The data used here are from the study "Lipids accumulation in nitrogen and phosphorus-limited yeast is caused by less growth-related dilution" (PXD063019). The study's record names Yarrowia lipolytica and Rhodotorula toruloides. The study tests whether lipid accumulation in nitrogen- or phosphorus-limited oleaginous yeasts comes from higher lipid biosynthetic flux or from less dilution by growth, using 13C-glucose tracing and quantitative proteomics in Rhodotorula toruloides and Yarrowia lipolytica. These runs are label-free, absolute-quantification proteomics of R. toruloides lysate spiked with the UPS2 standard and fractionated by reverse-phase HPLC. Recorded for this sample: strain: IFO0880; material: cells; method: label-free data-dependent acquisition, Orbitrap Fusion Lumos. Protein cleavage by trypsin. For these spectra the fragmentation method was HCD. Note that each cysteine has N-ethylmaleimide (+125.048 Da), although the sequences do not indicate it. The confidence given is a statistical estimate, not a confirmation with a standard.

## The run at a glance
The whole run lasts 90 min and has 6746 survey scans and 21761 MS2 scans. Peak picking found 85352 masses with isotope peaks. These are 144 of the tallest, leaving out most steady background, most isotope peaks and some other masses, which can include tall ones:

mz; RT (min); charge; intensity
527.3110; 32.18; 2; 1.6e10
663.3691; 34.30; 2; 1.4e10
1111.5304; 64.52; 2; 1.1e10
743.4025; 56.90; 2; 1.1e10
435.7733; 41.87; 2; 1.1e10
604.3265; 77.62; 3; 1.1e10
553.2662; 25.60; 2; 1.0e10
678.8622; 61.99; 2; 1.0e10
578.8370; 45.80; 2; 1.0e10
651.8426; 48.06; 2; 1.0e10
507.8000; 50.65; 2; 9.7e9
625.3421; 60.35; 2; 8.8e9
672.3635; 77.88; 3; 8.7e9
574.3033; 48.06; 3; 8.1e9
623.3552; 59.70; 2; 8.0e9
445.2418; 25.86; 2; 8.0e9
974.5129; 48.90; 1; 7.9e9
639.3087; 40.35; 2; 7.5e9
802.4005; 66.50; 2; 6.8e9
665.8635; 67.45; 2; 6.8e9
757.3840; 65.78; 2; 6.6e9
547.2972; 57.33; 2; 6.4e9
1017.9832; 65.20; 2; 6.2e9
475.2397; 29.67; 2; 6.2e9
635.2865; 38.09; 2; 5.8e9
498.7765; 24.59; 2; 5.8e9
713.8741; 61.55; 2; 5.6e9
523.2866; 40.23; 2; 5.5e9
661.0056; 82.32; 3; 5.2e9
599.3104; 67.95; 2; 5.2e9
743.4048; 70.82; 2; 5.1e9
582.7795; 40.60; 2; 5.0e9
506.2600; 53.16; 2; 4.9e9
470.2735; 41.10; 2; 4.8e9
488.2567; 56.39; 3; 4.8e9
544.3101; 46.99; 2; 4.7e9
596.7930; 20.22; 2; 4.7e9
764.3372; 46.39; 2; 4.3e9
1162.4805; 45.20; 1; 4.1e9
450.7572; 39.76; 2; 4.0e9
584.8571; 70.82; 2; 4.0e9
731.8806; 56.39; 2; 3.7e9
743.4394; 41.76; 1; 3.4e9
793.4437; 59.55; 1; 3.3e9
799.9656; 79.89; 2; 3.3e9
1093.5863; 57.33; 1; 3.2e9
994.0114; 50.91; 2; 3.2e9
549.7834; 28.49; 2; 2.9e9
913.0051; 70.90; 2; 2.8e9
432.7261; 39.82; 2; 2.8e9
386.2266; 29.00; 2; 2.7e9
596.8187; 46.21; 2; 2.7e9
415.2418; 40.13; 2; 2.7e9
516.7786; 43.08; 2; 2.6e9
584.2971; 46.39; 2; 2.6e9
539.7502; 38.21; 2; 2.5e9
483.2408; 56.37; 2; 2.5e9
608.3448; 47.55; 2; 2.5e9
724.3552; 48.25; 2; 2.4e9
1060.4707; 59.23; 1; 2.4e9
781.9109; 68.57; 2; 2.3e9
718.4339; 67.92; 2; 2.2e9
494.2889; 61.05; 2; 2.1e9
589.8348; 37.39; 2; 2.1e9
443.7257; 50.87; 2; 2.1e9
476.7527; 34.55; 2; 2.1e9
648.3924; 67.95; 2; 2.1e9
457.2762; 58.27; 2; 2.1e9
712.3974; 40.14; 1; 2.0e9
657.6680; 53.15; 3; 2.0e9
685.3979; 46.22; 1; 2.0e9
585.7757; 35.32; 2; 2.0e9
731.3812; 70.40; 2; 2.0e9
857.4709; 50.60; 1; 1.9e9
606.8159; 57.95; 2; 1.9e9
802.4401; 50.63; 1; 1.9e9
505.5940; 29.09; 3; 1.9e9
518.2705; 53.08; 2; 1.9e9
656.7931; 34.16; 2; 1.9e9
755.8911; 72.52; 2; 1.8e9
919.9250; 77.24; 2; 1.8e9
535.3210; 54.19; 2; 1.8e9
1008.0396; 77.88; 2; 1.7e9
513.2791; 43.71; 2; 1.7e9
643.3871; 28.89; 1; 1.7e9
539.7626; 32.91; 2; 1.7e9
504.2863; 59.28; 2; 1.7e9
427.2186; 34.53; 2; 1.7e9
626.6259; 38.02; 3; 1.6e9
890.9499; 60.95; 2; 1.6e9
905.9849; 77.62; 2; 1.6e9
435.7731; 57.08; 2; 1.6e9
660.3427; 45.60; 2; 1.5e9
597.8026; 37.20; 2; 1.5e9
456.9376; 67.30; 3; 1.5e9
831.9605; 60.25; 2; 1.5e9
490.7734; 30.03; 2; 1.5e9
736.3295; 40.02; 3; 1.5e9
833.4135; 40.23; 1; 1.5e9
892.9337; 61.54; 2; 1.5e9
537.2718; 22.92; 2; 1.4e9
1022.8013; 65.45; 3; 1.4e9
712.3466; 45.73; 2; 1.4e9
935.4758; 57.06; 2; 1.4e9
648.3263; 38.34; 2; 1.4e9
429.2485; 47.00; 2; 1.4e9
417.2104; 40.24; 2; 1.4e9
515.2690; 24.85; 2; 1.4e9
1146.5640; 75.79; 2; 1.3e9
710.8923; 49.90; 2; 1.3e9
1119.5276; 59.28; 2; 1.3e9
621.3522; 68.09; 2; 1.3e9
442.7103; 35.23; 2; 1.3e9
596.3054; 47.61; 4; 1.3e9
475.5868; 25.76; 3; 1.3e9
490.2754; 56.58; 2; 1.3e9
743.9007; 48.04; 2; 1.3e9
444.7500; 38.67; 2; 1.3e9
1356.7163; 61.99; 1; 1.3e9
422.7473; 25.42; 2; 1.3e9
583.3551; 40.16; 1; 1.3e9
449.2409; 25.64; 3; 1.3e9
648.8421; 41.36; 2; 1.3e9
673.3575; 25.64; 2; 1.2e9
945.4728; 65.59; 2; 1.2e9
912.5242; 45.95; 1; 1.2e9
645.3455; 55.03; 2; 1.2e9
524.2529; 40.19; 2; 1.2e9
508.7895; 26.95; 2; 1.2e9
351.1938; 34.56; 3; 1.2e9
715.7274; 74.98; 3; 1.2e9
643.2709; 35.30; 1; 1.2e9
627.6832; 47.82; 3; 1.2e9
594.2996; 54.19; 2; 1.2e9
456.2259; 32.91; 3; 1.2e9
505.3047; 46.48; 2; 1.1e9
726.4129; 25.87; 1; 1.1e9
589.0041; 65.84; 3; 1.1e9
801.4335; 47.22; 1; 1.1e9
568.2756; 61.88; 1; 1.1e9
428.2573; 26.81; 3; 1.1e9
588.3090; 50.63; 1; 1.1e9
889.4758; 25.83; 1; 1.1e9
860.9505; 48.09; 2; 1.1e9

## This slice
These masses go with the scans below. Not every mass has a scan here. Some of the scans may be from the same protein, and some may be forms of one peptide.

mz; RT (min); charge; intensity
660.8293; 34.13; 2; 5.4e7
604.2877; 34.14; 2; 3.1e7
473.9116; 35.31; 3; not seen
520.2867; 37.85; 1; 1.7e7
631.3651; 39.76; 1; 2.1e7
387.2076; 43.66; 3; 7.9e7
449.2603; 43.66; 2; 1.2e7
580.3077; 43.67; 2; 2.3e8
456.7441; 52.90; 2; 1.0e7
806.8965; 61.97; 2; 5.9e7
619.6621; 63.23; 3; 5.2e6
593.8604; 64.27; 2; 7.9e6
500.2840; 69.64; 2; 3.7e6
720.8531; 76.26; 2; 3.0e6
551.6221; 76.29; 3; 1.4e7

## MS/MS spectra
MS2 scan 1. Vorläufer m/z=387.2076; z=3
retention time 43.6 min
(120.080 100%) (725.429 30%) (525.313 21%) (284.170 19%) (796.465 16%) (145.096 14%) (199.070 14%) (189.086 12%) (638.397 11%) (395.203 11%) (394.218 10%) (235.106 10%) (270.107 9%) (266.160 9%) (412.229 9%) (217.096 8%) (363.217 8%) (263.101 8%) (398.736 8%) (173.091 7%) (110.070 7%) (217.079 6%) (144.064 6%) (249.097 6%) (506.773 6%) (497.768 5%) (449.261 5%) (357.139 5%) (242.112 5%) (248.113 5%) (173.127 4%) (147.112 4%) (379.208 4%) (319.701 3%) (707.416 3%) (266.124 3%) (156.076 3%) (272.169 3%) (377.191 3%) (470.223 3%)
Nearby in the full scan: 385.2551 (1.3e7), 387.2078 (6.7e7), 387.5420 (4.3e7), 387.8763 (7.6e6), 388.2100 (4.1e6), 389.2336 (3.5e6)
Best candidate: FDTASLIQHK
Probability correct: 99%
Also possible: n/a
From: Eukaryotic translation initiation factor 3 subunit H (FGENESH: predicted gene_1.383, A0A0K3C769)
Assigned peaks: Imm-H (110.070) | Imm-F (120.080) | int(TA-CO) (145.096) | y1 (147.112) | int(TA) (173.091) | int(DT-CO) (189.086) | int(DT-H2O) (199.070) | int(DT) (217.079) | a2 (235.106) | b2 (263.101) | int(QH) (266.124) | y2-H2O (266.160) | y2 (284.170) | y5++ (319.701) | y6++ (363.217) | int(IQH) (379.208) | y3-H2O (394.218) | y3-NH3 (395.203) | y7++ (398.736) | y3 (412.229) | y8++ (449.261) | y9-H2O++ (497.768) | y9++ (506.773) | y4 (525.313) | y5 (638.397) | y6-H2O (707.416) | y6 (725.429) | y7 (796.465)

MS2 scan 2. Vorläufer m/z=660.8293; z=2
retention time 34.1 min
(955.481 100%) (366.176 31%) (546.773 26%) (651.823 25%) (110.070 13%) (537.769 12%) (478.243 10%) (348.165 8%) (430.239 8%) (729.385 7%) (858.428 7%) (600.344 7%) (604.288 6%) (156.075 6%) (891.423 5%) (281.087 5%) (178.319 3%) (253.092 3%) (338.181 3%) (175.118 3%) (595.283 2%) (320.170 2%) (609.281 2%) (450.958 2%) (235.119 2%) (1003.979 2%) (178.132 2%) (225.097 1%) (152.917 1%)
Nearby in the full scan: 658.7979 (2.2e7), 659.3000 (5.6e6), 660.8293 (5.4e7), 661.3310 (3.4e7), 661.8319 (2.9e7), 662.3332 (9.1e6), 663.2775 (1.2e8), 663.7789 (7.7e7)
Best candidate: LDHPEEGLPASR
Probability correct: 99%
Also possible: n/a
From: 6-phosphogluconolactonase (Rt10032_c27g6834, A0A511KR16)
Assigned peaks: Imm-H (110.070) | y1 (175.118) | int(DH-CO) (225.097) | int(HP) (235.119) | int(DH) (253.092) | a3 (338.181) | b3-H2O (348.165) | b3 (366.176) | y4 (430.239) | y9++ (478.243) | y10-H2O++ (537.769) | y10++ (546.773) | y11-H2O++ (595.283) | y6 (600.344) | y11++ (604.288) | prec-H2O++ (651.823) | y7 (729.385) | y8 (858.428) | b8 (891.423) | y9 (955.481)

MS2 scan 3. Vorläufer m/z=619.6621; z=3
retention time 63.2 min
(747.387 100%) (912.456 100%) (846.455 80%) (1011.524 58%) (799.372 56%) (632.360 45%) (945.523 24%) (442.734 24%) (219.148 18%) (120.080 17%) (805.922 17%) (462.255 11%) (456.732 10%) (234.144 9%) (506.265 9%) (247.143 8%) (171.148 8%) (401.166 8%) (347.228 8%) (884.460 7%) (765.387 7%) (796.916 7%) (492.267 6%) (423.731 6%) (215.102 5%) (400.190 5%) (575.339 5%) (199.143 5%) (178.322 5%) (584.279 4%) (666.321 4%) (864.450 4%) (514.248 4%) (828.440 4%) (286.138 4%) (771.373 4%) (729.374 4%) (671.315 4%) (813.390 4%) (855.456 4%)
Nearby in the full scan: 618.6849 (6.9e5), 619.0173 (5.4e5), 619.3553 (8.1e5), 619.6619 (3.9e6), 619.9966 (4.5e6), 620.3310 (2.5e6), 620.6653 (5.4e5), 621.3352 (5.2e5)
Best candidate: FVEAHSGAIVVDGIDISK
Probability correct: 99%
Also possible: n/a
From: ATP-binding cassette transporter (AAT19DRAFT_14463, A0A2T0ABQ6)
Assigned peaks: Imm-F (120.080) | int(VV-CO) (171.148) | int(VV) (199.143) | int(VD) (215.102) | a2 (219.148) | y2 (234.144) | b2 (247.143) | int(DGI) (286.138) | y3 (347.228) | b8++ (400.190) | int(DGID) (401.166) | y8++ (423.731) | b9++ (456.732) | y4 (462.255) | b10++ (506.265) | y5 (575.339) | b5 (584.279) | y6 (632.360) | b6 (671.315) | y7-H2O (729.374) | y7 (747.387) | a8 (771.373) | y16-H2O++ (796.916) | b8 (799.372) | y16++ (805.922) | y8-H2O (828.440) | y8 (846.455) | y17++ (855.456) | a9 (884.460) | b9 (912.456) | y9 (945.523) | b10 (1011.524)

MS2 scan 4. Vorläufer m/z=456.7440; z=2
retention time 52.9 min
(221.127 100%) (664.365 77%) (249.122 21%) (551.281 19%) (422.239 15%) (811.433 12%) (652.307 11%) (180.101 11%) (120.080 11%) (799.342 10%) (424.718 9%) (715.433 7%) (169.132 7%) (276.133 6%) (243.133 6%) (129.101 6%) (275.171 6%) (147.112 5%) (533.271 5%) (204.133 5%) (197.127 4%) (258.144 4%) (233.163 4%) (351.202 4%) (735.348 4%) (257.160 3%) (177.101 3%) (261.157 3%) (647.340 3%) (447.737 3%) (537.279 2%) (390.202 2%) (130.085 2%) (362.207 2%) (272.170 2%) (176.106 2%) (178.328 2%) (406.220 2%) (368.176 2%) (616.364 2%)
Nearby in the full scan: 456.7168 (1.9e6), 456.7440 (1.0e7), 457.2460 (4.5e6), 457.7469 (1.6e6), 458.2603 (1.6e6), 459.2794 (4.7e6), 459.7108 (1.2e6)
Best candidate: TFLEFQK
Probability correct: 99%
Also possible: n/a
From: Structural maintenance of chromosomes protein (Rt10032_c01g0560, A0A511K862)
Assigned peaks: Imm-F (120.080) | y1-H2O (129.101) | y1-NH3 (130.085) | y1 (147.112) | a2 (221.127) | int(FL-CO) (233.163) | int(LE) (243.133) | b2 (249.122) | y2-H2O (257.160) | y2-NH3 (258.144) | int(FL) (261.157) | y2 (275.171) | int(FQ) (276.133) | b3 (362.207) | int(FLE) (390.202) | y6++ (406.220) | y3 (422.239) | prec-H2O++ (447.737) | y4-H2O (533.271) | y4 (551.281) | y5-NH3 (647.340) | y5 (664.365) | y6 (811.433)
Another precursor seems to contribute: LM(+15.99)DWFGK [z=2] - y2 (204.133) | y3 (351.202) | y4 (537.279) | y5 (652.307) | y6 (799.342)

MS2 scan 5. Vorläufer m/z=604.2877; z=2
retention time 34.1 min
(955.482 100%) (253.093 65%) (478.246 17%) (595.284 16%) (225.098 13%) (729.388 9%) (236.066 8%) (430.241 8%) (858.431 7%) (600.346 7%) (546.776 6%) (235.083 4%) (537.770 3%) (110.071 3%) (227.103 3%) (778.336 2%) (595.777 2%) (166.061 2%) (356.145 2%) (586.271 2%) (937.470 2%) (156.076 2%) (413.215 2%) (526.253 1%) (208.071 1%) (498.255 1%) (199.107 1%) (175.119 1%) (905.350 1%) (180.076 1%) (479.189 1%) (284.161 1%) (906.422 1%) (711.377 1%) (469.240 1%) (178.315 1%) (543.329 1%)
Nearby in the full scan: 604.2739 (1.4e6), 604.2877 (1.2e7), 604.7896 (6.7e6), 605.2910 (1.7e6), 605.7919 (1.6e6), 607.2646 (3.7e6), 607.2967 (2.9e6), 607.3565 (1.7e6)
Relative to scan 2, the neutral mass is about 113.08 Da lighter. The two peak together, so the shorter may have broken off the longer in the ion source. Shared peaks include that scan's y1, y4, y6, y7, y8, y9, y9++ and y10++. Shifted by that mass: that scan's b3 to 253.093 (b2 here), b8 to 778.336 (b7 here).
Best candidate: DHPEEGLPASR
Probability correct: 99%
Also possible: n/a
From: 6-phosphogluconolactonase (Rt10032_c27g6834, A0A511KR16)
Assigned peaks: Imm-H (110.071) | y1 (175.119) | int(PE-CO) (199.107) | a2 (225.098) | int(PE) (227.103) | b2-H2O (235.083) | b2 (253.093) | int(PEE) (356.145) | y4-NH3 (413.215) | y4 (430.241) | y9-H2O++ (469.240) | y9++ (478.246) | b4 (479.189) | int(PEEGL) (526.253) | y10-H2O++ (537.770) | y5 (543.329) | y10++ (546.776) | prec-H2O++ (595.284) | prec-NH3++ (595.777) | y6 (600.346) | y7-H2O (711.377) | y7 (729.388) | b7 (778.336) | y8 (858.431) | y9-H2O (937.470) | y9 (955.482)

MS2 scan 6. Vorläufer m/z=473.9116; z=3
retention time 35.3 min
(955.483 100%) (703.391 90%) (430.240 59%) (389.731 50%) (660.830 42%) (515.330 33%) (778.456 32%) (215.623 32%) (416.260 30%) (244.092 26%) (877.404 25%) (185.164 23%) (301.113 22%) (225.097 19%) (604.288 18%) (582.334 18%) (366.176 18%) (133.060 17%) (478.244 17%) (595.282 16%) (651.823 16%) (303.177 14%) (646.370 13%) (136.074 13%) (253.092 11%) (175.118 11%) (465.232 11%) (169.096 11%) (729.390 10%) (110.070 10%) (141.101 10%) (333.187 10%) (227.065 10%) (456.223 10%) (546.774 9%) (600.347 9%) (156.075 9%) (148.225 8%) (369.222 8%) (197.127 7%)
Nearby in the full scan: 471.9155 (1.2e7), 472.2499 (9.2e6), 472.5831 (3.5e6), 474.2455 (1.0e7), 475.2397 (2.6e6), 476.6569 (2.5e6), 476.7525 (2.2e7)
Compared with scan 2, this peptide measures about 99.07 Da heavier. Recurring here: scan 2's y1, y4, y6, y7, y9, y9++, y10++ and y11++.
Best candidate: VLDHPEEGLPASR
Probability correct: 99%
Also possible: n/a
From: 6-phosphogluconolactonase (Rt10032_c27g6834, A0A511KR16)
Assigned peaks: Imm-H (110.070) | int(PA-CO) (141.101) | int(PA) (169.096) | y1 (175.118) | a2 (185.164) | y4++ (215.623) | int(DH-CO) (225.097) | int(DH) (253.092) | y3 (333.187) | int(LDH) (366.176) | y4 (430.240) | y9++ (478.244) | y10++ (546.774) | y6-H2O (582.334) | y11-H2O++ (595.282) | y6 (600.347) | y11++ (604.288) | y12-H2O++ (651.823) | y12++ (660.830) | y7 (729.390) | b8 (877.404) | y9 (955.483)

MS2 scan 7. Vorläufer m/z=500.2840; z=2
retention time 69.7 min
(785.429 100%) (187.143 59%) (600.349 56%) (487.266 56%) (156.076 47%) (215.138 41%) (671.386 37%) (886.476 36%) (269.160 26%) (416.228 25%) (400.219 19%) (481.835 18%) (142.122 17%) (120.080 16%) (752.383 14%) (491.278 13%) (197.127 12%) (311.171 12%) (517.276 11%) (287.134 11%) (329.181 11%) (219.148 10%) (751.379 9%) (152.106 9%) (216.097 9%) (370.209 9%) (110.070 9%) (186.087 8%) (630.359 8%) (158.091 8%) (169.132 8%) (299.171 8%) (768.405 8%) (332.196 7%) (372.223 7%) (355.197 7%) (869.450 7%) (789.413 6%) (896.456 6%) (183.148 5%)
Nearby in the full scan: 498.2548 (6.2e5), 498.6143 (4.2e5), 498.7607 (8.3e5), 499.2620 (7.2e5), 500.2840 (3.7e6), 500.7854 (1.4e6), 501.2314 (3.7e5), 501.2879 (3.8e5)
Best candidate: LTNALAFLH
Probability correct: 99%
Also possible: n/a
From: BY PROTMAP: gi|472586600|gb|EMS24119.1| endothelin-converting enzyme, metalloendopeptidase [Rhodosporidium toruloides NP11] gi|647398005|emb|CDR41541.1| RHTO0S06e02828g1_1 [Rhodosporidium toruloides] (FGENESH: predicted gene_3.298, A0A0K3CFK0)
Assigned peaks: Imm-H (110.070) | Imm-F (120.080) | y1 (156.076) | int(NA-CO) (158.091) | int(NA) (186.087) | a2 (187.143) | b2-H2O (197.127) | b2 (215.138) | int(TN) (216.097) | y2 (269.160) | int(TNA) (287.134) | int(NAL) (299.171) | b3-H2O (311.171) | b3 (329.181) | int(LAF) (332.196) | int(NALA) (370.209) | a4 (372.223) | b4 (400.219) | y3 (416.228) | y4 (487.266) | prec-H2O++ (491.278) | y5 (600.349) | y6 (671.386) | y7-NH3 (768.405) | y7 (785.429) | y8-NH3 (869.450) | y8 (886.476)

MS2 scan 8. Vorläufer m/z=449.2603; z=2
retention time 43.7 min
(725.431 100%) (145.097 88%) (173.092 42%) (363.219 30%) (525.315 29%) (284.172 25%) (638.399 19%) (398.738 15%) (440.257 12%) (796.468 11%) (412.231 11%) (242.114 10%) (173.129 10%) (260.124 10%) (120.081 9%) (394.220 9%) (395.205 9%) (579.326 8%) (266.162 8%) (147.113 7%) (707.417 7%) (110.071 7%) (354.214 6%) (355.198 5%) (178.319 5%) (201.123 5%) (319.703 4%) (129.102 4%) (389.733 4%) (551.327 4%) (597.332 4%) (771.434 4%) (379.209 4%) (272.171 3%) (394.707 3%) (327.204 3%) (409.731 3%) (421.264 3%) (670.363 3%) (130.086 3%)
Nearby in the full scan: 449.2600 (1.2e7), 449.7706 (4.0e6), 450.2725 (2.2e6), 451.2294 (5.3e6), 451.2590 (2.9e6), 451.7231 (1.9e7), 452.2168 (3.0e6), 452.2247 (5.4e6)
Against scan 1, the neutral mass is about 262.09 Da lighter. The two peak together, so the shorter may have broken off the longer in the ion source. The peaks in common include scan 1's y3, y4, y5, y5++, y6, y6++, y7 and y7++.
Best candidate: TASLIQHK
Probability correct: 99%
Also possible: n/a
From: Eukaryotic translation initiation factor 3 subunit H (FGENESH: predicted gene_1.383, A0A0K3C769)
Assigned peaks: Imm-H (110.071) | y1-H2O (129.102) | y1-NH3 (130.086) | a2 (145.097) | y1 (147.113) | b2 (173.092) | int(SL-CO) (173.129) | int(SL) (201.123) | b3-H2O (242.114) | b3 (260.124) | y2-H2O (266.162) | y2 (284.172) | y5++ (319.703) | y6-H2O++ (354.214) | b4-H2O (355.198) | y6++ (363.219) | int(IQH) (379.209) | y7-H2O++ (389.733) | y3-H2O (394.220) | y3-NH3 (395.205) | y7++ (398.738) | y3 (412.231) | prec-H2O++ (440.257) | y4 (525.315) | y5 (638.399) | y6-H2O (707.417) | y6 (725.431) | y7 (796.468)

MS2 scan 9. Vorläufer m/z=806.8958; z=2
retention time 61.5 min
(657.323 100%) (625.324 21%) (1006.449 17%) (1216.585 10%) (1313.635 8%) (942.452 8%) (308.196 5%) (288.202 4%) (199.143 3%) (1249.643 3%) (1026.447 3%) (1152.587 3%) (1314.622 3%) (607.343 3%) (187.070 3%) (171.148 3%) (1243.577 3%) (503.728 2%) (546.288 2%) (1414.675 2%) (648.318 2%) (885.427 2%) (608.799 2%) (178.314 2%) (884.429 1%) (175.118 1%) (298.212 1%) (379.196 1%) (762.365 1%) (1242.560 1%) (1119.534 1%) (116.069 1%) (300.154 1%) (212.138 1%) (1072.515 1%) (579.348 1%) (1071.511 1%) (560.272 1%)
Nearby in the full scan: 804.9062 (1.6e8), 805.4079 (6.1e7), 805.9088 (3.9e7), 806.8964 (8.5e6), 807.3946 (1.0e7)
Best candidate: EGLPPLPM(+15.99)TDEEIR
Probability correct: 99%
Also possible: n/a
From: Eukaryotic translation initiation factor 3 subunit H (FGENESH: predicted gene_1.383, A0A0K3C769)
Assigned peaks: y1 (175.118) | b2 (187.070) | y2 (288.202) | b3 (300.154) | int(LPP) (308.196) | b4-H2O (379.196) | y8++ (503.728) | y4 (546.288) | y9++ (560.272) | a6 (579.348) | b6 (607.343) | y10++ (608.799) | y11-CH4SO++ (625.324) | y11-H2O++ (648.318) | y11++ (657.323) | y6 (762.365) | y8-CH4SO (942.452) | y8 (1006.449) | y9 (1119.534) | y10-CH4SO (1152.587) | y10 (1216.585) | y11-CH4SO (1249.643) | y11 (1313.635)

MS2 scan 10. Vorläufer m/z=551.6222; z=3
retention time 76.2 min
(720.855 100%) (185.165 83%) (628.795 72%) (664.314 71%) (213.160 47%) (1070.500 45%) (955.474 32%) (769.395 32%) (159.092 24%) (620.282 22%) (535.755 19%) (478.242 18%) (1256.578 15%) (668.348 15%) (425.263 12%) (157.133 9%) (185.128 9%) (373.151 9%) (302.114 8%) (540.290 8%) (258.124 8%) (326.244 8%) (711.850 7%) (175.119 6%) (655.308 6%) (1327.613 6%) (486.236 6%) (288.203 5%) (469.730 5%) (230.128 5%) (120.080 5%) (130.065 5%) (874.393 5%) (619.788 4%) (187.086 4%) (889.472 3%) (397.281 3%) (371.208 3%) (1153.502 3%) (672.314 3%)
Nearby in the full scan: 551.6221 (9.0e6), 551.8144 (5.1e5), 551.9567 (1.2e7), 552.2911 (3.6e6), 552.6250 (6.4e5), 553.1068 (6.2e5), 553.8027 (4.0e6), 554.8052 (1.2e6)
Best candidate: LVIAWDWTQDHLR
Probability correct: 99%
Also possible: n/a
From: Structural maintenance of chromosomes protein (Rt10032_c01g0560, A0A511K862)
Assigned peaks: int(IA-CO) (157.133) | Imm-W (159.092) | y1 (175.119) | int(IA) (185.128) | a2 (185.165) | b2 (213.160) | int(AW-CO) (230.128) | int(AW) (258.124) | y2 (288.203) | int(WD) (302.114) | b3 (326.244) | int(IAW) (371.208) | int(AWD) (373.151) | b4 (397.281) | y3 (425.263) | y7-NH3++ (469.730) | y7++ (478.242) | int(IAWD) (486.236) | y8++ (535.755) | y4 (540.290) | y9-H2O++ (619.788) | y9-NH3++ (620.282) | y9++ (628.795) | y10-H2O++ (655.308) | y10++ (664.314) | y5 (668.348) | y11-H2O++ (711.850) | y11++ (720.855) | y6 (769.395) | y7 (955.474) | y8 (1070.500) | y9 (1256.578) | y10 (1327.613)

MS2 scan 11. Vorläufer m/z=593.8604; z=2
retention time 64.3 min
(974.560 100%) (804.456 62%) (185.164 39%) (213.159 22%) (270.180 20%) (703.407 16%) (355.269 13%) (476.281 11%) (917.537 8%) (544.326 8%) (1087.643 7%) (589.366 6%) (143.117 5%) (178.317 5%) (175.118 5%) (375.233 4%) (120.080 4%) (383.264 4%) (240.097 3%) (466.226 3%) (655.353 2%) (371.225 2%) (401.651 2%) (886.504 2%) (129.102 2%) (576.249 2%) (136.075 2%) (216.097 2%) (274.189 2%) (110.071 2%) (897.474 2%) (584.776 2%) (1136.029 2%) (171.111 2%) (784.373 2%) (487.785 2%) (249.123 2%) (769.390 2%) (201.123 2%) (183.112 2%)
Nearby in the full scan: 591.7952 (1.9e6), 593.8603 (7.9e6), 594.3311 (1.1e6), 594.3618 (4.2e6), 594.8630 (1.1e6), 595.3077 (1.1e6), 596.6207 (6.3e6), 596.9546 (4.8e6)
Best candidate: VLGITNLTTVR
Probability correct: 99%
Also possible: n/a
From: Structural maintenance of chromosomes protein (Rt10032_c01g0560, A0A511K862)
Assigned peaks: int(LG-CO) (143.117) | int(LG) (171.111) | y1 (175.118) | int(TV-H2O) (183.112) | a2 (185.164) | int(TV) (201.123) | b2 (213.159) | int(TN) (216.097) | b3 (270.180) | y2 (274.189) | a4 (355.269) | y3 (375.233) | b4 (383.264) | y4 (476.281) | y9++ (487.785) | y10++ (544.326) | y5 (589.366) | y6 (703.407) | y7 (804.456) | y8 (917.537) | y9 (974.560) | y10 (1087.643)

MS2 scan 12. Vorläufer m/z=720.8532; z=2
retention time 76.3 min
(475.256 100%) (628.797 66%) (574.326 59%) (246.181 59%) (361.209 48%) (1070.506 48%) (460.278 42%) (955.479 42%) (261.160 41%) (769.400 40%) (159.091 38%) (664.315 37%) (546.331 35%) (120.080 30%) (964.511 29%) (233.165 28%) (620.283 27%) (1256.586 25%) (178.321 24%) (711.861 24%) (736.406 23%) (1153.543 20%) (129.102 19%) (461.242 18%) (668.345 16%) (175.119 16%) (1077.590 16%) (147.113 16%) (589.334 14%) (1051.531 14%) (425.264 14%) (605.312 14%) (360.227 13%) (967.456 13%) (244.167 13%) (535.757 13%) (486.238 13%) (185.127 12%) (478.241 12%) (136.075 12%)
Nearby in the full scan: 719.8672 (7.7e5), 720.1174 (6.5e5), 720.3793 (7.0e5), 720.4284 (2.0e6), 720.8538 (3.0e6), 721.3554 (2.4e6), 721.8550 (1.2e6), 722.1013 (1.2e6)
Relative to scan 10, the neutral mass is about 212.15 Da lighter. The peaks in common include scan 10's y6, y7, y7++, y8, y8++, y9, y9++ and y10++. Moved by the same mass: that scan's b4 to 185.127 (b2 here).
Best candidate: IAWDWTQDHLR
Probability correct: 99%
Also possible: n/a
From: Structural maintenance of chromosomes protein (Rt10032_c01g0560, A0A511K862)
Assigned peaks: Imm-W (159.091) | y1 (175.119) | b2 (185.127) | y3 (425.264) | y7++ (478.241) | b4 (486.238) | y8++ (535.757) | y9-NH3++ (620.283) | y9++ (628.797) | y10++ (664.315) | y5 (668.345) | y6 (769.400) | y7 (955.479) | y8 (1070.506) | y9 (1256.586)

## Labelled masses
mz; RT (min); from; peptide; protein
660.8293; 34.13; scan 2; LDHPEEGLPASR; 6-phosphogluconolactonase (A0A511KR16)
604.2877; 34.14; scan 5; DHPEEGLPASR; 6-phosphogluconolactonase (A0A511KR16)
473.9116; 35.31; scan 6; VLDHPEEGLPASR; 6-phosphogluconolactonase (A0A511KR16)
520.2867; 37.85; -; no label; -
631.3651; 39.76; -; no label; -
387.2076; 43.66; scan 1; FDTASLIQHK; Eukaryotic translation initiation factor 3 subunit H (A0A0K3C769)
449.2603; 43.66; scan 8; TASLIQHK; Eukaryotic translation initiation factor 3 subunit H (A0A0K3C769)
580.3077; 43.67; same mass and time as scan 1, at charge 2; FDTASLIQHK; Eukaryotic translation initiation factor 3 subunit H (A0A0K3C769)
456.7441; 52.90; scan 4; TFLEFQK; Structural maintenance of chromosomes protein (A0A511K862)
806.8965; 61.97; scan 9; EGLPPLPM(+15.99)TDEEIR; Eukaryotic translation initiation factor 3 subunit H (A0A0K3C769)
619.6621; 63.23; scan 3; FVEAHSGAIVVDGIDISK; ATP-binding cassette transporter (A0A2T0ABQ6)
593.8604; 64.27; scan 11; VLGITNLTTVR; Structural maintenance of chromosomes protein (A0A511K862)
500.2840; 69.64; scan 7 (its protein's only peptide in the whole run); LTNALAFLH; BY PROTMAP: gi|472586600|gb|EMS24119.1| endothelin-converting enzyme, metalloendopeptidase [Rhodosporidium toruloides NP11] gi|647398005|emb|CDR41541.1| RHTO0S06e02828g1_1 [Rhodosporidium toruloides] (A0A0K3CFK0) (rests on one peptide)
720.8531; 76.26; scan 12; IAWDWTQDHLR; Structural maintenance of chromosomes protein (A0A511K862)
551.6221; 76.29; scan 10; LVIAWDWTQDHLR; Structural maintenance of chromosomes protein (A0A511K862)

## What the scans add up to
- Scans 1, 8 and 9: 3 peptides of Eukaryotic translation initiation factor 3 subunit H (FGENESH: predicted gene_1.383, A0A0K3C769). These scans cover residues 249-258 and 379-392 of its 445 residues.
- Scans 2, 5 and 6: 3 peptides of 6-phosphogluconolactonase (Rt10032_c27g6834, A0A511KR16). These scans cover residues 223-235 of its 269 residues.
- Scans 4, 10, 11 and 12: 4 peptides of Structural maintenance of chromosomes protein (Rt10032_c01g0560, A0A511K862). These scans cover residues 154-164, 322-328 and 339-351 of its 1311 residues.